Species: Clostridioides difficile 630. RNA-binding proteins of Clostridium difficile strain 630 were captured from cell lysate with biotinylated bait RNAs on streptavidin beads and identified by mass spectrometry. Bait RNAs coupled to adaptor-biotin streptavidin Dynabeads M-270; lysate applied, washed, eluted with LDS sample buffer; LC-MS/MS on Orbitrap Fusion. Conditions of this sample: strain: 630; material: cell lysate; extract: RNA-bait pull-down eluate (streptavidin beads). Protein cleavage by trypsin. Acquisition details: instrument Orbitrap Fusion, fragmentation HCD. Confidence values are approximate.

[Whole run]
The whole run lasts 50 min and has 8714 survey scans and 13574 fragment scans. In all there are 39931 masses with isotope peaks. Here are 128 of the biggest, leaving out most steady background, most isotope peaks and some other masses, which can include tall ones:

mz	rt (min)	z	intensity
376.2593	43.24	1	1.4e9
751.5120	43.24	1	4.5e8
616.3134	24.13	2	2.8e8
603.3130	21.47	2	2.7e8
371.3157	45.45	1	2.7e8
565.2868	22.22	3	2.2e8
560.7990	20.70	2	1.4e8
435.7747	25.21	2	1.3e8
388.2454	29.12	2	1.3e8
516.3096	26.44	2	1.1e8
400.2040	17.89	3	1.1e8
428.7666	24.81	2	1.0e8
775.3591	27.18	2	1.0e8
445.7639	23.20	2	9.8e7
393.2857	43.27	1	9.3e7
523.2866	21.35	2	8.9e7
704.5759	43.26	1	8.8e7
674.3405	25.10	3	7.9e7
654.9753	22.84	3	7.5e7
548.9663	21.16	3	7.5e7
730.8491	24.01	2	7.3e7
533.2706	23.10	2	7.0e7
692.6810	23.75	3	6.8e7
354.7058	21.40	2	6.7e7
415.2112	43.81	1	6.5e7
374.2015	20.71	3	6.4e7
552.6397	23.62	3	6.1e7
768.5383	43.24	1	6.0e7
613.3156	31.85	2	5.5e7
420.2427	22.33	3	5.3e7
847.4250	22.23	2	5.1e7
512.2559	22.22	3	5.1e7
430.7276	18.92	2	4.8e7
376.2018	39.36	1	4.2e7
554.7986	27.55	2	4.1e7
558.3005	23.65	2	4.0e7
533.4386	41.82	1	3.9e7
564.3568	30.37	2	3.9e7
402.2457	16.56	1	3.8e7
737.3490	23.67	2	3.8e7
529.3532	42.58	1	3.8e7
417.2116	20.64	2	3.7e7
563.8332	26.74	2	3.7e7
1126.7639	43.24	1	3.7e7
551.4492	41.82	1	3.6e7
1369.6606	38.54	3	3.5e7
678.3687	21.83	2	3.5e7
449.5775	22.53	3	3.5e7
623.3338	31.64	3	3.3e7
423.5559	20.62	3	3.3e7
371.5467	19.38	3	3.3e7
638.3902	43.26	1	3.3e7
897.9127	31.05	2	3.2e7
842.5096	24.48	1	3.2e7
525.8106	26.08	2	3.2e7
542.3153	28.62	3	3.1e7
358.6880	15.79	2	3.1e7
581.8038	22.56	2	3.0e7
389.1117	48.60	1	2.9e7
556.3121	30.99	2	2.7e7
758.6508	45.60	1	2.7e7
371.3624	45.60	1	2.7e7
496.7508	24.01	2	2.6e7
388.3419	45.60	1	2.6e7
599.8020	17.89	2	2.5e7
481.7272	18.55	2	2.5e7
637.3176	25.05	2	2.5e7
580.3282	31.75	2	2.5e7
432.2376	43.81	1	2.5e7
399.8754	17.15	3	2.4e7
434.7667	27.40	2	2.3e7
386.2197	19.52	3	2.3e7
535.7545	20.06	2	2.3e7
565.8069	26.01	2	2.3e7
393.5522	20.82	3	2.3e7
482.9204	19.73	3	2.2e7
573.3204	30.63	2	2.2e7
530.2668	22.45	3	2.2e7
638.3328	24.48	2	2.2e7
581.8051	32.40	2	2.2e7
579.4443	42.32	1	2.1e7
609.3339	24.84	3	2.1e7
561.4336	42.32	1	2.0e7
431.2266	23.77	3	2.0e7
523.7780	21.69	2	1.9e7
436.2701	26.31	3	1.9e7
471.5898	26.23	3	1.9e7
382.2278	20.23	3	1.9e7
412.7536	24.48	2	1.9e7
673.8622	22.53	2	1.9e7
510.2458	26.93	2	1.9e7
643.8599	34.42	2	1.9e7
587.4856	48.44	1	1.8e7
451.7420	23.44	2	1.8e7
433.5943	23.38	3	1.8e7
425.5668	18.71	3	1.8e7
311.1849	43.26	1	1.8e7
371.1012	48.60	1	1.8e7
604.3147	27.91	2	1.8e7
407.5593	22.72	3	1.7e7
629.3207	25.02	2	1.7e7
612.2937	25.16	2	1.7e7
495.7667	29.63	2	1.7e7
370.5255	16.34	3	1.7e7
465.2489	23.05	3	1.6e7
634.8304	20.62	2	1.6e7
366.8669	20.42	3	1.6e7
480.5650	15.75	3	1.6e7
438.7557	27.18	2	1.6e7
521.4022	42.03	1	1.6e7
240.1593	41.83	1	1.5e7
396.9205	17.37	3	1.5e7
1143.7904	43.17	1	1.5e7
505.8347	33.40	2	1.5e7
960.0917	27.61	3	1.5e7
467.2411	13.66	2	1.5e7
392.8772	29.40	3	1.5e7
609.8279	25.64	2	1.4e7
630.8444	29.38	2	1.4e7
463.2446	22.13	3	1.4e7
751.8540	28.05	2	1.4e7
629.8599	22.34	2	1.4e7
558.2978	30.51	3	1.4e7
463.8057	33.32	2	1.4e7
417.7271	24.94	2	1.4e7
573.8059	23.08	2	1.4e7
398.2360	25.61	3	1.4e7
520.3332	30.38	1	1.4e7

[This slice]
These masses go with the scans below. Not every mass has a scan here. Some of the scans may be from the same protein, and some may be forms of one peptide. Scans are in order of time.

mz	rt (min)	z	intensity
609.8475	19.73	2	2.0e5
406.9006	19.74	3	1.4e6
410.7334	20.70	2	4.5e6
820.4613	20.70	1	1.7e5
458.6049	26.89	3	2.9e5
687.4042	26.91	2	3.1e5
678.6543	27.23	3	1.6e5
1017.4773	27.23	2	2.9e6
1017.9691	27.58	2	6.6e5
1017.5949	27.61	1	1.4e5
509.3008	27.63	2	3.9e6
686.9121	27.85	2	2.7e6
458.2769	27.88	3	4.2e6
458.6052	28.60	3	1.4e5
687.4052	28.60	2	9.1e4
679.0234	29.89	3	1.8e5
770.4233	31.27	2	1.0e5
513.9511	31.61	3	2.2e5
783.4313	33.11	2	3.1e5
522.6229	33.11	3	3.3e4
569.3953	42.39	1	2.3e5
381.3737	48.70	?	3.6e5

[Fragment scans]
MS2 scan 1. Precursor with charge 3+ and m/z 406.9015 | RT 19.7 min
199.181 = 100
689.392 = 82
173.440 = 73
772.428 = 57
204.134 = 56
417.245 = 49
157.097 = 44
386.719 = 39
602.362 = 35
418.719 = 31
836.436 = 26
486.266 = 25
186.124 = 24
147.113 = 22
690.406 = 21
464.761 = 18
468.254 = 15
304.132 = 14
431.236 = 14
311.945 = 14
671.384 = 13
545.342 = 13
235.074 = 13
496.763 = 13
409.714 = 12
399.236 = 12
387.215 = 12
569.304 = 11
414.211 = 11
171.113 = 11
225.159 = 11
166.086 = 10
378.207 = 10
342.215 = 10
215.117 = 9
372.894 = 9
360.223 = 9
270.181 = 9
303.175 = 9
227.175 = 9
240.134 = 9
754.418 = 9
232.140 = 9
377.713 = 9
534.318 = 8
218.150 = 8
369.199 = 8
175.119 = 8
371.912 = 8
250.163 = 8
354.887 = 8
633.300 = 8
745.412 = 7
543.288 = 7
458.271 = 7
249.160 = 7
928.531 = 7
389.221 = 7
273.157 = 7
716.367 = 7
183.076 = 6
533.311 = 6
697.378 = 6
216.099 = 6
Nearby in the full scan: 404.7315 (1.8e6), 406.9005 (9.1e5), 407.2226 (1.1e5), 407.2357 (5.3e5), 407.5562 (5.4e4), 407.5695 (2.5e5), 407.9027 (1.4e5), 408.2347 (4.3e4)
Leading candidate: IIGVM(+15.99)SGKGGVGK
Probability: 0.99
Not ruled out: none close
From: Iron-sulfur cluster carrier protein (CD630_17300, Q186T9)
Interpreted peaks:
147.113 → y1
157.097 → internal GV
171.113 → internal IG
186.124 → y2-H2O
199.181 → a2
204.134 → y2
227.175 → b2
235.074 → internal M(+15.99)S
270.181 → internal IGV
273.157 → internal SGK
304.132 → internal GVM(+15.99)
342.215 → y4-H2O
360.223 → y4
386.719 → y9-CH4SO++
409.714 → y9-H2O++
417.245 → y5
418.719 → y9++
464.761 → y11-CH4SO++
468.254 → y10++
496.763 → y11++
545.342 → y6
602.362 → y7
671.384 → y8-H2O
689.392 → y8
772.428 → y9-CH4SO
836.436 → y9

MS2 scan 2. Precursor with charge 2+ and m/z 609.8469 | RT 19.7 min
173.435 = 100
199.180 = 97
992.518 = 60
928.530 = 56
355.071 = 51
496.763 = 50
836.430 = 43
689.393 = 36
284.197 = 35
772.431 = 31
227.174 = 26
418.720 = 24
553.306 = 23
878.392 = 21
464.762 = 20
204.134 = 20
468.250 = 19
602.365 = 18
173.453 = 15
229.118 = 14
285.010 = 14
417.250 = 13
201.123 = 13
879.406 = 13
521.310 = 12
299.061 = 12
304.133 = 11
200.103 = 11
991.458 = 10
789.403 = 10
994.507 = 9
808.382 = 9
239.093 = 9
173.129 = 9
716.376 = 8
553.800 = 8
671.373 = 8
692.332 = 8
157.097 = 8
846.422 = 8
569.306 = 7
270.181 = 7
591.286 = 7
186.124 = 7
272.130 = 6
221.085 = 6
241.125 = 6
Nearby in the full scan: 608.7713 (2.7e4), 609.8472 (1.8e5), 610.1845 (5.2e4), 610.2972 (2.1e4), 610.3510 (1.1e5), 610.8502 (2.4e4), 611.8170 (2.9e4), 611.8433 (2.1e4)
Same neutral mass as scan 1, in a different charge state and at about the same time. Shared peaks include that scan's y2, y5, y7, y8, y9, y9++, y10++ and y11++.
Leading candidate: IIGVM(+15.99)SGKGGVGK
Probability: 0.99
Not ruled out: none close
From: Iron-sulfur cluster carrier protein (CD630_17300, Q186T9)
Interpreted peaks:
157.097 → internal GV
186.124 → y2-H2O
199.180 → a2
204.134 → y2
227.174 → b2
270.181 → internal IGV
284.197 → b3
304.133 → internal GVM(+15.99)
417.250 → y5
418.720 → y9++
464.762 → y11-CH4SO++
468.250 → y10++
496.763 → y11++
553.306 → y12++
602.365 → y7
689.393 → y8
772.431 → y9-CH4SO
836.430 → y9
992.518 → y11

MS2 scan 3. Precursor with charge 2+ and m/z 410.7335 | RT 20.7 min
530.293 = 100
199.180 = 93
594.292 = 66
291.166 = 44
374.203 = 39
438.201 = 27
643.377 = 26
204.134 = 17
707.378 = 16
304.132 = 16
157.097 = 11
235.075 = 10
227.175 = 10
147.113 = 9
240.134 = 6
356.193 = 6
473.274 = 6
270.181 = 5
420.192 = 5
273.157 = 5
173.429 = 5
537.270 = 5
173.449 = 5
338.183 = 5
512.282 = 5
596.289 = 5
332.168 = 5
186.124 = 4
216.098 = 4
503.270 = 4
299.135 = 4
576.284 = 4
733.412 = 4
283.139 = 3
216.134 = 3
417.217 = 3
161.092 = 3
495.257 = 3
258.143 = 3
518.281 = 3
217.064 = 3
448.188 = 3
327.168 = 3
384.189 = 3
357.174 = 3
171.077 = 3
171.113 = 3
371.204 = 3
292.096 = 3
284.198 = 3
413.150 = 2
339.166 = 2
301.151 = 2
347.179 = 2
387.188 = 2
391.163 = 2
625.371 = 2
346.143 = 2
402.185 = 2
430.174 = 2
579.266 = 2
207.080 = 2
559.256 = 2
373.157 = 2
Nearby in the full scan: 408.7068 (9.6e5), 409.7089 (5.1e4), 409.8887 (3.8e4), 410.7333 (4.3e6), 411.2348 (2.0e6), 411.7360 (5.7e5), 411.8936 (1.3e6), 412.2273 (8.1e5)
Relative to scan 2, the neutral mass is about 398.23 Da lighter. Shared peaks include scan 2's b2, b3 and y2. Shifted by that mass: scan 2's y8 to 291.166 (y3 here), y9 to 438.201 (y4 here), y11 to 594.292 (y6 here).
Leading candidate: IIGVM(+15.99)SGK
Probability: 0.99
Not ruled out: none close
From: Iron-sulfur cluster carrier protein (CD630_17300, Q186T9)
Interpreted peaks:
147.113 → y1
157.097 → internal GV
171.113 → internal IG
186.124 → y2-H2O
199.180 → a2
204.134 → y2
207.080 → internal M(+15.99)S-CO
217.064 → internal M(+15.99)S-H2O
227.175 → b2
235.075 → internal M(+15.99)S
270.181 → internal IGV
273.157 → y3-H2O
284.198 → b3
291.166 → y3
292.096 → internal M(+15.99)SG
304.132 → internal GVM(+15.99)
374.203 → y4-CH4SO
391.163 → internal GVM(+15.99)S
417.217 → internal IGVM(+15.99)
420.192 → y4-H2O
438.201 → y4
473.274 → y5-CH4SO
530.293 → y6-CH4SO
537.270 → y5
576.284 → y6-H2O
594.292 → y6
643.377 → y7-CH4SO
707.378 → y7

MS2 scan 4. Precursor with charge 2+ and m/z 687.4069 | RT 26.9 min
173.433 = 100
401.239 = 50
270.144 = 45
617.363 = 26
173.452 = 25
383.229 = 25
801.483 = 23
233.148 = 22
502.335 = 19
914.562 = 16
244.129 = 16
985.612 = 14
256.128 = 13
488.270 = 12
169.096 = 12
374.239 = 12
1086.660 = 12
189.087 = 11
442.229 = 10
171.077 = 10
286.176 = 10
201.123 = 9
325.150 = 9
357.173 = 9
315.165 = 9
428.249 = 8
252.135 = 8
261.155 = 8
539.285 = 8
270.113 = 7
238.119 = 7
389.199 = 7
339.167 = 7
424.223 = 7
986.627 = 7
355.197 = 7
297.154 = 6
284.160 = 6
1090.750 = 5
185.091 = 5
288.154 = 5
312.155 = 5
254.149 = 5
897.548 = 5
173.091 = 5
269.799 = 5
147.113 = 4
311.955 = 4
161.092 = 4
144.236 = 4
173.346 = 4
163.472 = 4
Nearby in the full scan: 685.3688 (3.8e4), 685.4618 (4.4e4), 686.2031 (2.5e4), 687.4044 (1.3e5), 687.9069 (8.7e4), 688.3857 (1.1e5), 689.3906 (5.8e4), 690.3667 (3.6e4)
Leading candidate: STVTALLAN(+0.98)KLNK
Probability: 0.98
Not ruled out: none close
From: Iron-sulfur cluster carrier protein (CD630_17300, Q186T9)
Interpreted peaks:
147.113 → y1
161.092 → a2
171.077 → b2-H2O
173.091 → internal TA
189.087 → b2
201.123 → internal TV
244.129 → y2-NH3
261.155 → y2
270.144 → b3-H2O
286.176 → internal TAL
288.154 → b3
315.165 → internal AN(+0.98)K
374.239 → y3
389.199 → b4
401.239 → y7++
428.249 → internal LAN(+0.98)K
442.229 → b5-H2O
502.335 → y4
617.363 → y5
801.483 → y7
897.548 → y8-NH3
914.562 → y8
985.612 → y9
1086.660 → y10

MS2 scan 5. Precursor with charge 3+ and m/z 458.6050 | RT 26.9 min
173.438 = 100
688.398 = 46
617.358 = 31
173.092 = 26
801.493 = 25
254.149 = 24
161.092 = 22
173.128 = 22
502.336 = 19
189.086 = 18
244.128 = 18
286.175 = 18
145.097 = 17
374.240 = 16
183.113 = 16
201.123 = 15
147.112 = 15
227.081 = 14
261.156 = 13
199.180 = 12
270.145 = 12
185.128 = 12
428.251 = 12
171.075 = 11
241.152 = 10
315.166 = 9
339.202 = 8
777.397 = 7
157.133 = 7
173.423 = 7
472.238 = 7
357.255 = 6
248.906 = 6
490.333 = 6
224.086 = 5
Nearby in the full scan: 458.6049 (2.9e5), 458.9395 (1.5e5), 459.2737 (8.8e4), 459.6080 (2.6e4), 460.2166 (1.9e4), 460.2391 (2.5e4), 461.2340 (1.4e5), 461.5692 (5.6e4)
Same neutral mass as scan 4, at another charge and at about the same time. Shared peaks include scan 4's b2, y1, y2, y3, y4, y5 and y7.
Leading candidate: STVTALLAN(+0.98)KLNK
Probability: 0.98
Not ruled out: none close
From: Iron-sulfur cluster carrier protein (CD630_17300, Q186T9)
Interpreted peaks:
145.097 → internal TA-CO
147.112 → y1
157.133 → internal AL-CO
161.092 → a2
171.075 → b2-H2O
173.092 → internal TA
173.128 → internal TV-CO
183.113 → internal TV-H2O
185.128 → internal AL
189.086 → b2
201.123 → internal TV
244.128 → y2-NH3
261.156 → y2
270.145 → b3-H2O
286.175 → internal TAL
315.166 → internal AN(+0.98)K
374.240 → y3
428.251 → internal LAN(+0.98)K
502.336 → y4
617.358 → y5
688.398 → y6
801.493 → y7

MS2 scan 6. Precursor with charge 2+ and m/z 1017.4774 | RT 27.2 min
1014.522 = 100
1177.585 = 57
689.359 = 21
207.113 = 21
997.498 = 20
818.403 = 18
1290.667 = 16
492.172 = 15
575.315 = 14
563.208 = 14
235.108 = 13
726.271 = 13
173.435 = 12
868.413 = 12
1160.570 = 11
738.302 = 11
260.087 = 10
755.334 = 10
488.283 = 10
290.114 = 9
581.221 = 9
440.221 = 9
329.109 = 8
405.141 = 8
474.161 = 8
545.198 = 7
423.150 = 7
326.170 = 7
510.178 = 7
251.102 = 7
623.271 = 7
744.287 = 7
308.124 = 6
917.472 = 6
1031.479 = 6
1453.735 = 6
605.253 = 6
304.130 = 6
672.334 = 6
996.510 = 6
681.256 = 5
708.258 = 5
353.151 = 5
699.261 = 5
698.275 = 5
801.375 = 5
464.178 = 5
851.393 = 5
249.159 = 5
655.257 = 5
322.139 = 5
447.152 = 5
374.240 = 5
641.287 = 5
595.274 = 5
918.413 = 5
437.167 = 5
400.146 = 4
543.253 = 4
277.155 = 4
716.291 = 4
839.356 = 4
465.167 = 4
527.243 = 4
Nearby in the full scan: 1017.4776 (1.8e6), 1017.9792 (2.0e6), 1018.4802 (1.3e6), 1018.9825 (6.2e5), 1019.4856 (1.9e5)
Leading candidate: AYSDGSYIYPVENSNNIK
Probability: 0.99
Not ruled out: none close
From: Iron-sulfur cluster carrier protein (CD630_17300, Q186T9)
Interpreted peaks:
207.113 → a2
235.108 → b2
249.159 → internal YI-CO
251.102 → internal YS
260.087 → internal SDG
277.155 → internal YI
290.114 → internal GSY-H2O
304.130 → b3-H2O
308.124 → internal GSY
322.139 → b3
326.170 → internal PVE
374.240 → y3
423.150 → internal YSDG
437.167 → b4
440.221 → internal YIY
488.283 → y4
527.243 → internal PVENS
563.208 → b6-H2O
575.315 → y5
581.221 → b6
641.287 → internal PVENSN
672.334 → y6-NH3
689.359 → y6
716.291 → a7
726.271 → b7-H2O
744.287 → b7
801.375 → y7-NH3
818.403 → y7
839.356 → b8-H2O
917.472 → y8
996.510 → y9-H2O
997.498 → y9-NH3
1014.522 → y9
1160.570 → y10-NH3
1177.585 → y10
1290.667 → y11
1453.735 → y12

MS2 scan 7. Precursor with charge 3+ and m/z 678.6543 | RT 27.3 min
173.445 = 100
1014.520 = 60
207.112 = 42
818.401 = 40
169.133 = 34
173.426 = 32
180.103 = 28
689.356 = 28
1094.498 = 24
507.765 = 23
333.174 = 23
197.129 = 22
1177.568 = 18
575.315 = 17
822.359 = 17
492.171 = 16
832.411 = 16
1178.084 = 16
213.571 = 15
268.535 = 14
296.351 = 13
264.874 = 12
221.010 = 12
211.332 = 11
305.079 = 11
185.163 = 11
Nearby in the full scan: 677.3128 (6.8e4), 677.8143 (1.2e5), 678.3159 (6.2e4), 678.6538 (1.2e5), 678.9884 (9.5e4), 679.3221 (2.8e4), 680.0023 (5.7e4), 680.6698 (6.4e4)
Same neutral mass as scan 6, in a different charge state and at about the same time. Recurring here: that scan's y5, y6, y7 and y9.
Leading candidate: AYSDGSYIYPVENSNNIK
Probability: 0.90
Not ruled out: none close
From: Iron-sulfur cluster carrier protein (CD630_17300, Q186T9)
Interpreted peaks:
207.112 → a2
507.765 → y9++
575.315 → y5
689.356 → y6
818.401 → y7
1014.520 → y9

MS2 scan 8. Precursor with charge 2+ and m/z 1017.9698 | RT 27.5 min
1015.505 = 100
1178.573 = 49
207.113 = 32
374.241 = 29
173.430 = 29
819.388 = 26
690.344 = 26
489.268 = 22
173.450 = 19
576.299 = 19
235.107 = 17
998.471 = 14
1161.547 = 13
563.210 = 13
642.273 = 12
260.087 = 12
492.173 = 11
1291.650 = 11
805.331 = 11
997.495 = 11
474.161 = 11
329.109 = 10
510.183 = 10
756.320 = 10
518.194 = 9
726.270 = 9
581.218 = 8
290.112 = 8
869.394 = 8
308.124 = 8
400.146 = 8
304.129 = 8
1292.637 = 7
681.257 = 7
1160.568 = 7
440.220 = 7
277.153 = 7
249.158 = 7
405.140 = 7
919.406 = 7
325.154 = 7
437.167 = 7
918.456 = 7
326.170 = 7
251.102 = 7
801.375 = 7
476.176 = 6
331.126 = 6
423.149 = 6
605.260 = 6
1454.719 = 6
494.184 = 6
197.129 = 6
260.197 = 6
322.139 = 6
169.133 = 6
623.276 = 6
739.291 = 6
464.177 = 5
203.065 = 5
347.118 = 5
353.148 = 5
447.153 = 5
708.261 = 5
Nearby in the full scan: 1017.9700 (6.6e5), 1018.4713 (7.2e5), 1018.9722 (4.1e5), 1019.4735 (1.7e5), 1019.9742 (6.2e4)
Compared with scan 7, this peptide measures about 0.98 Da heavier. Shifted by that mass: that scan's y5 to 576.299, y6 to 690.344, y7 to 819.388, y9 to 1015.505.
Leading candidate: AYSDGSYIYPVENSN(+0.98)NIK
Probability: 0.95
Not ruled out: none close
From: Iron-sulfur cluster carrier protein (CD630_17300, Q186T9)
Interpreted peaks:
169.133 → internal PV-CO
197.129 → internal PV
203.065 → internal SD
207.113 → a2
235.107 → b2
249.158 → internal YI-CO
251.102 → internal YS
260.087 → internal SDG
260.197 → y2
277.153 → internal YI
290.112 → internal GSY-H2O
304.129 → b3-H2O
308.124 → internal GSY
322.139 → b3
326.170 → internal PVE
331.126 → internal ENS
347.118 → internal SDGS
374.241 → y3
423.149 → internal YSDG
437.167 → b4
440.220 → internal YIY
476.176 → b5-H2O
489.268 → y4
494.184 → b5
563.210 → b6-H2O
576.299 → y5
581.218 → b6
642.273 → internal PVENSN(+0.98)
690.344 → y6
726.270 → b7-H2O
801.375 → y7-H2O
819.388 → y7
918.456 → y8
997.495 → y9-H2O
998.471 → y9-NH3
1015.505 → y9
1160.568 → y10-H2O
1161.547 → y10-NH3
1178.573 → y10
1291.650 → y11
1454.719 → y12

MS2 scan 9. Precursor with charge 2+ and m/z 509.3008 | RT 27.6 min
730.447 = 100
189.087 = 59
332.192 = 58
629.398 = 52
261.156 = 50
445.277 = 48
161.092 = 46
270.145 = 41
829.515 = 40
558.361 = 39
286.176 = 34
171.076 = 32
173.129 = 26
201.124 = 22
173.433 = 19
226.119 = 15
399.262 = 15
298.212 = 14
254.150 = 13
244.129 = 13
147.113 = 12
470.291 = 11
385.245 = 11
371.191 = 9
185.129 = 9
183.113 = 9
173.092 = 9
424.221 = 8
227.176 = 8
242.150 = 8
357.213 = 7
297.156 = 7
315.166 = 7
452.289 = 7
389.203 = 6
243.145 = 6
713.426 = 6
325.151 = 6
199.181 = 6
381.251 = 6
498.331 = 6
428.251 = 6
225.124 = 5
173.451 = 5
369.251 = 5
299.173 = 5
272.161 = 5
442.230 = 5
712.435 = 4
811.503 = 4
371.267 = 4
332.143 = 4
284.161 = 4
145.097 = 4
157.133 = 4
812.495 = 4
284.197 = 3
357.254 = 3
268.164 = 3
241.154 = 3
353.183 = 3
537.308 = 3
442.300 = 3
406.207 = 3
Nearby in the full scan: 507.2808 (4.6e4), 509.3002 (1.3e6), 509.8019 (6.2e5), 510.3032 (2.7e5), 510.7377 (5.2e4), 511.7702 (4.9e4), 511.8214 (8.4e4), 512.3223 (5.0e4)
Relative to scan 5, the neutral mass is about 356.21 Da lighter. Shared peaks include scan 5's b2, y1 and y2. Shifted by that mass: that scan's y6 to 332.192 (y3 here), y7 to 445.277 (y4 here).
Leading candidate: STVTALLANK
Probability: 0.99
Not ruled out: none close
From: Iron-sulfur cluster carrier protein (CD630_17300, Q186T9)
Interpreted peaks:
145.097 → internal TA-CO
147.113 → y1
157.133 → internal AL-CO
161.092 → a2
171.076 → b2-H2O
173.092 → internal TA
173.129 → internal TV-CO
183.113 → internal TV-H2O
185.129 → internal AL
189.087 → b2
199.181 → internal LL-CO
201.124 → internal TV
227.176 → internal LL
243.145 → y2-H2O
244.129 → y2-NH3
254.150 → internal VTA-H2O
261.156 → y2
268.164 → internal TAL-H2O
270.145 → b3-H2O
272.161 → internal VTA
286.176 → internal TAL
298.212 → internal ALL
299.173 → internal LAN
315.166 → y3-NH3
332.192 → y3
357.213 → y7-NH3++
369.251 → internal ALLA
371.191 → b4-H2O
385.245 → internal VTAL
389.203 → b4
399.262 → internal TALL
428.251 → y4-NH3
442.230 → b5-H2O
445.277 → y4
558.361 → y5
629.398 → y6
712.435 → y7-H2O
713.426 → y7-NH3
730.447 → y7
811.503 → y8-H2O
812.495 → y8-NH3
829.515 → y8

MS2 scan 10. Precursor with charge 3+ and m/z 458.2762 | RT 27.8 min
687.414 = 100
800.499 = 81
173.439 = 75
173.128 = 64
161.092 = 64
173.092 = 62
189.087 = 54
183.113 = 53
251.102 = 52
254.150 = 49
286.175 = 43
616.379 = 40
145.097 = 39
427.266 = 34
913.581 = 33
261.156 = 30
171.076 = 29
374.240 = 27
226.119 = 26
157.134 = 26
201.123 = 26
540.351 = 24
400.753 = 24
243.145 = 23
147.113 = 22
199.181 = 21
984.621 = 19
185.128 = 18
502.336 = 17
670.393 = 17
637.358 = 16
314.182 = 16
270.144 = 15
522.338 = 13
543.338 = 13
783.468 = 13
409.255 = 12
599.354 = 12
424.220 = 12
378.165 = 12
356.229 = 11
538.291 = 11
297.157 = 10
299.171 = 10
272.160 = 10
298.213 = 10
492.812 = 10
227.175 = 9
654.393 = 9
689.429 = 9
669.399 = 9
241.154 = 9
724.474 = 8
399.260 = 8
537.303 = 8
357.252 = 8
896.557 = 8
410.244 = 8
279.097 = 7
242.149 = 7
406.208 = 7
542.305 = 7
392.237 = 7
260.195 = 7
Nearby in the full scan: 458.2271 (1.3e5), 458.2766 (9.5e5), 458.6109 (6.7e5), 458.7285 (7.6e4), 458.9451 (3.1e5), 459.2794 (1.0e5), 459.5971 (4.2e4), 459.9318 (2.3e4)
Compared with scan 5, the neutral mass is about 0.99 Da lighter. Recurring here: scan 5's b2, y1, y2, y3 and y4. Moved by the same mass: scan 5's y5 to 616.379, y6 to 687.414, y7 to 800.499.
Leading candidate: STVTALLANKLNK
Probability: 0.99
Not ruled out: none close
From: Iron-sulfur cluster carrier protein (CD630_17300, Q186T9)
Interpreted peaks:
145.097 → internal TA-CO
147.113 → y1
157.134 → internal AL-CO
161.092 → a2
171.076 → b2-H2O
173.092 → internal TA
173.128 → internal TV-CO
183.113 → internal TV-H2O
185.128 → internal AL
189.087 → b2
199.181 → internal LL-CO
201.123 → internal TV
227.175 → internal LL
243.145 → y2-H2O
254.150 → internal VTA-H2O
261.156 → y2
270.144 → b3-H2O
272.160 → internal VTA
286.175 → internal TAL
298.213 → internal ALL
299.171 → internal LAN
314.182 → internal ANK
356.229 → y3-H2O
374.240 → y3
392.237 → y7-NH3++
399.260 → internal TALL
400.753 → y7++
427.266 → internal LANK
492.812 → y9++
502.336 → y4
543.338 → y10++
599.354 → y5-NH3
616.379 → y5
670.393 → y6-NH3
687.414 → y6
783.468 → y7-NH3
800.499 → y7
896.557 → y8-NH3
913.581 → y8
984.621 → y9

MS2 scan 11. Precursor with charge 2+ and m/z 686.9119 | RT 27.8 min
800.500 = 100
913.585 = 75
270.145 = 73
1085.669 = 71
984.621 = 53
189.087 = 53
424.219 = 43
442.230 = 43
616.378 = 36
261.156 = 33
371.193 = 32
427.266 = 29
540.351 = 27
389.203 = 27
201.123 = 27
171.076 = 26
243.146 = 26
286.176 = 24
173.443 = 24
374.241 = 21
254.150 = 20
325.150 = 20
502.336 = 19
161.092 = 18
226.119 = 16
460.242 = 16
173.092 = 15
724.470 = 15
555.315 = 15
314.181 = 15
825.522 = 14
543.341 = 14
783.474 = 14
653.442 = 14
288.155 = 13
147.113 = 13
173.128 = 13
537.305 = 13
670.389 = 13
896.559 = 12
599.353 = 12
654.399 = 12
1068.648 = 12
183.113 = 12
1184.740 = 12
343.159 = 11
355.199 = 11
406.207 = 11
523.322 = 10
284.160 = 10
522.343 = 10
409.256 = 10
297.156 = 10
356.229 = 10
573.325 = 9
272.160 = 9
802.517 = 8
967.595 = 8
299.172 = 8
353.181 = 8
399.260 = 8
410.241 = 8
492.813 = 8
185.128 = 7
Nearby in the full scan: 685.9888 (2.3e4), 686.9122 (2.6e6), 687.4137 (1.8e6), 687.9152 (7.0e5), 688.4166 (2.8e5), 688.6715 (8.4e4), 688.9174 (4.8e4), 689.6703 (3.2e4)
The same neutral mass as scan 10, at another charge and at about the same time. The peaks in common include scan 10's y3, y4, y5, y7, y8, y9, y9++ and y10++.
Leading candidate: STVTALLANKLNK
Probability: 0.99
Not ruled out: none close
From: Iron-sulfur cluster carrier protein (CD630_17300, Q186T9)
Interpreted peaks:
147.113 → y1
161.092 → a2
171.076 → b2-H2O
173.092 → internal TA
173.128 → internal TV-CO
183.113 → internal TV-H2O
185.128 → internal AL
189.087 → b2
201.123 → internal TV
243.146 → y2-H2O
254.150 → internal VTA-H2O
261.156 → y2
270.145 → b3-H2O
272.160 → internal VTA
286.176 → internal TAL
288.155 → b3
299.172 → internal LAN
314.181 → internal ANK
356.229 → y3-H2O
371.193 → b4-H2O
374.241 → y3
389.203 → b4
399.260 → internal TALL
427.266 → internal LANK
442.230 → b5-H2O
460.242 → b5
492.813 → y9++
502.336 → y4
543.341 → y10++
555.315 → b6-H2O
573.325 → b6
599.353 → y5-NH3
616.378 → y5
670.389 → y6-NH3
783.474 → y7-NH3
800.500 → y7
896.559 → y8-NH3
913.585 → y8
967.595 → y9-NH3
984.621 → y9
1068.648 → y10-NH3
1085.669 → y10
1184.740 → y11

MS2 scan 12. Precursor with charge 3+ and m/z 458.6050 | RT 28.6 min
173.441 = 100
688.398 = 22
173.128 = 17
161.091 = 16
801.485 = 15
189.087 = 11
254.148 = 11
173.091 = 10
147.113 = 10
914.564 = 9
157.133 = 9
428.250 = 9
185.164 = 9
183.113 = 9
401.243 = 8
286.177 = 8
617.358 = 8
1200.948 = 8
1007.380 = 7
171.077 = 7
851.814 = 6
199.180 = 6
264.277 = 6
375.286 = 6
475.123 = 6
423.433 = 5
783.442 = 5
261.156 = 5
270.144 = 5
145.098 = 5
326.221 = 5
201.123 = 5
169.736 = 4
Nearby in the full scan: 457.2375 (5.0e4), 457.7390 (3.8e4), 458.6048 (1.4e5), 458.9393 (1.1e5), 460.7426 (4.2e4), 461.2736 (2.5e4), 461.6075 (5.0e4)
Same precursor as scan 5, but 2 min later. The peaks in common include scan 5's b2, y1, y2, y5, y6 and y7.
Leading candidate: STVTALLAN(+0.98)KLNK
Probability: 0.85
Not ruled out: STVTALLANKLN(+0.98)K (prob. 0.10)
These differ only in where the modification sits.
From: Iron-sulfur cluster carrier protein (CD630_17300, Q186T9)
Interpreted peaks (best match):
147.113 → y1
161.091 → a2
171.077 → b2-H2O
189.087 → b2
261.156 → y2
270.144 → b3-H2O
286.177 → internal TAL
401.243 → y7++
428.250 → internal LAN(+0.98)K
617.358 → y5
688.398 → y6
801.485 → y7
914.564 → y8

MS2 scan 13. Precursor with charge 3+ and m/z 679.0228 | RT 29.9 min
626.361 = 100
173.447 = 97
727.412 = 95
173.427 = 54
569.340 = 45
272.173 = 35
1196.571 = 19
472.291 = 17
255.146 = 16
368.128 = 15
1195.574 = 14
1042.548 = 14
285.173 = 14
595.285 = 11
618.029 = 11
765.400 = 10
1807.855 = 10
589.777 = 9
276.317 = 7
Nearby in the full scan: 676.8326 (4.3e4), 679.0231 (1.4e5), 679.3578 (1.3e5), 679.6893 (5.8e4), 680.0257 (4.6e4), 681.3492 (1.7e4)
Leading candidate: M(+15.99)GYKVGILDSDITGPSIPR
Probability: 0.99
Not ruled out: none close
From: Iron-sulfur cluster carrier protein (CD630_17300, Q186T9)
Interpreted peaks:
255.146 → y2-NH3
272.173 → y2
285.173 → y5++
368.128 → b3
472.291 → y4
569.340 → y5
589.777 → b11-NH3++
595.285 → b5
626.361 → y6
727.412 → y7
765.400 → b7
1042.548 → y10
1195.574 → b11
1196.571 → b11 13C

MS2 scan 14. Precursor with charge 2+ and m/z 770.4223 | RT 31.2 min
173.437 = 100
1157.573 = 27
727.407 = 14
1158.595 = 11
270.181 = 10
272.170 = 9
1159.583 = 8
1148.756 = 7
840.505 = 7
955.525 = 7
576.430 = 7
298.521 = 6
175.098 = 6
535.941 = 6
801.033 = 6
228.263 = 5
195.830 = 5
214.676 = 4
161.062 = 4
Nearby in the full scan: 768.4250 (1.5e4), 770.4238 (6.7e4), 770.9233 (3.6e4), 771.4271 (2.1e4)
Against scan 13, the neutral mass is about 495.22 Da lighter. The peaks in common include scan 13's y2 and y7. Shifted by that mass: scan 13's b7 to 270.181 (b3 here).
Leading candidate: VGILDSDITGPSIPR
Probability: 0.90
Not ruled out: none close
From: Iron-sulfur cluster carrier protein (CD630_17300, Q186T9)
Interpreted peaks:
270.181 → b3
272.170 → y2
727.407 → y7
840.505 → y8
955.525 → y9
1157.573 → y11

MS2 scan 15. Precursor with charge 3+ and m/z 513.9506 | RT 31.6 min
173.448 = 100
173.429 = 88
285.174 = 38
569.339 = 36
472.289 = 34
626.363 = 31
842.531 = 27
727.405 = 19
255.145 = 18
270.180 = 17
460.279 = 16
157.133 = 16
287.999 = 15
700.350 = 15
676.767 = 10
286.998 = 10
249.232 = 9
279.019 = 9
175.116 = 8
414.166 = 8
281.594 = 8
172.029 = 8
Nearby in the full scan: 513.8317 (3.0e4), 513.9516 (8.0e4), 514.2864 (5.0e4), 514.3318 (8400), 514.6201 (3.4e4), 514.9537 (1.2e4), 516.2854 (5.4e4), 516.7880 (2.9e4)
Compared with scan 13, the neutral mass is about 495.22 Da lighter. The peaks in common include scan 13's y4, y5, y5++, y6 and y7. Shifted by that mass: that scan's b7 to 270.180 (b3 here), b11 to 700.350 (b7 here).
Leading candidate: VGILDSDITGPSIPR
Probability: 0.99
Not ruled out: none close
From: Iron-sulfur cluster carrier protein (CD630_17300, Q186T9)
Interpreted peaks:
175.116 → y1
255.145 → y2-NH3
270.180 → b3
285.174 → y5++
472.289 → y4
569.339 → y5
626.363 → y6
700.350 → b7
727.405 → y7

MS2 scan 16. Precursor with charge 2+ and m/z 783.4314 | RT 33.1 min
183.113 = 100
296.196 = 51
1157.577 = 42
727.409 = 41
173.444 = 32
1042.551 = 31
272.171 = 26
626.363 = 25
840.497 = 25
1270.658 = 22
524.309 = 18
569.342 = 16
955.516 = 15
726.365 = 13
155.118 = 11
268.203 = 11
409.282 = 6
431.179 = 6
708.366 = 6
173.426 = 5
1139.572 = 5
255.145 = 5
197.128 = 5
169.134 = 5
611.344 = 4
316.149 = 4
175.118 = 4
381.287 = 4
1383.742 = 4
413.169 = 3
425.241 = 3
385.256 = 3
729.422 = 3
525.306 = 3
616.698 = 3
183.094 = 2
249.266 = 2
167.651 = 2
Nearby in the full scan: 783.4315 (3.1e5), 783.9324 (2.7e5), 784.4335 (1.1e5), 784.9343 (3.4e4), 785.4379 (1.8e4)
Relative to scan 14, the neutral mass is about 26.02 Da heavier. Recurring here: that scan's y2, y7, y8, y9 and y11. Shifted by that mass: scan 14's b3 to 296.196.
Leading candidate: (+26.02)-VGILDSDITGPSIPR
Probability: 0.90
Not ruled out: none close
From: Iron-sulfur cluster carrier protein (CD630_17300, Q186T9)
Interpreted peaks:
155.118 → a2
175.118 → y1
183.113 → b2
255.145 → y2-NH3
268.203 → a3
272.171 → y2
296.196 → b3
316.149 → internal LDS
381.287 → a4
385.256 → y3
409.282 → b4
431.179 → internal LDSD
524.309 → b5
569.342 → y5
611.344 → b6
626.363 → y6
726.365 → b7
727.409 → y7
840.497 → y8
955.516 → y9
1042.551 → y10
1139.572 → y11-H2O
1157.577 → y11
1270.658 → y12
1383.742 → y13

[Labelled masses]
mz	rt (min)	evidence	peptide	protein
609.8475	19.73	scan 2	IIGVM(+15.99)SGKGGVGK	Iron-sulfur cluster carrier protein (Q186T9)
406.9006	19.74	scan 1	IIGVM(+15.99)SGKGGVGK	Iron-sulfur cluster carrier protein (Q186T9)
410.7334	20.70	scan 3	IIGVM(+15.99)SGK	Iron-sulfur cluster carrier protein (Q186T9)
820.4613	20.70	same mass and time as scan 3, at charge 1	IIGVM(+15.99)SGK	Iron-sulfur cluster carrier protein (Q186T9)
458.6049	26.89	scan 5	STVTALLAN(+0.98)KLNK	Iron-sulfur cluster carrier protein (Q186T9)
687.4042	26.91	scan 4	STVTALLAN(+0.98)KLNK	Iron-sulfur cluster carrier protein (Q186T9)
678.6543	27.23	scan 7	AYSDGSYIYPVENSNNIK	Iron-sulfur cluster carrier protein (Q186T9)
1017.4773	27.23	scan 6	AYSDGSYIYPVENSNNIK	Iron-sulfur cluster carrier protein (Q186T9)
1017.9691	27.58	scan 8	AYSDGSYIYPVENSN(+0.98)NIK	Iron-sulfur cluster carrier protein (Q186T9)
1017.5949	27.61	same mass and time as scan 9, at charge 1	STVTALLANK	Iron-sulfur cluster carrier protein (Q186T9)
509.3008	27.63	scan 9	STVTALLANK	Iron-sulfur cluster carrier protein (Q186T9)
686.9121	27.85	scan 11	STVTALLANKLNK	Iron-sulfur cluster carrier protein (Q186T9)
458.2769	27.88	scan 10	STVTALLANKLNK	Iron-sulfur cluster carrier protein (Q186T9)
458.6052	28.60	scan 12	STVTALLAN(+0.98)KLNK (site uncertain)	Iron-sulfur cluster carrier protein (Q186T9)
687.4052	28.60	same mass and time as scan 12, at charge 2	STVTALLAN(+0.98)KLNK (site uncertain)	Iron-sulfur cluster carrier protein (Q186T9)
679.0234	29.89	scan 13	M(+15.99)GYKVGILDSDITGPSIPR	Iron-sulfur cluster carrier protein (Q186T9)
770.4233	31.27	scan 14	VGILDSDITGPSIPR	Iron-sulfur cluster carrier protein (Q186T9)
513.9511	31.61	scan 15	VGILDSDITGPSIPR	Iron-sulfur cluster carrier protein (Q186T9)
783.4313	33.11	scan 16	(+26.02)-VGILDSDITGPSIPR	Iron-sulfur cluster carrier protein (Q186T9)
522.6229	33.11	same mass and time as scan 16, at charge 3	(+26.02)-VGILDSDITGPSIPR	Iron-sulfur cluster carrier protein (Q186T9)
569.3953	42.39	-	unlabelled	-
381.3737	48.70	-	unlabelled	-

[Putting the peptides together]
- Scans 1, 2, 3, 4, 5, 6, 7, 8, 9, 10, 11, 12, 13, 14, 15 and 16: 7 peptides of Iron-sulfur cluster carrier protein (CD630_17300, Q186T9). These scans cover residues 32-76 and 85-102 of its 270 residues.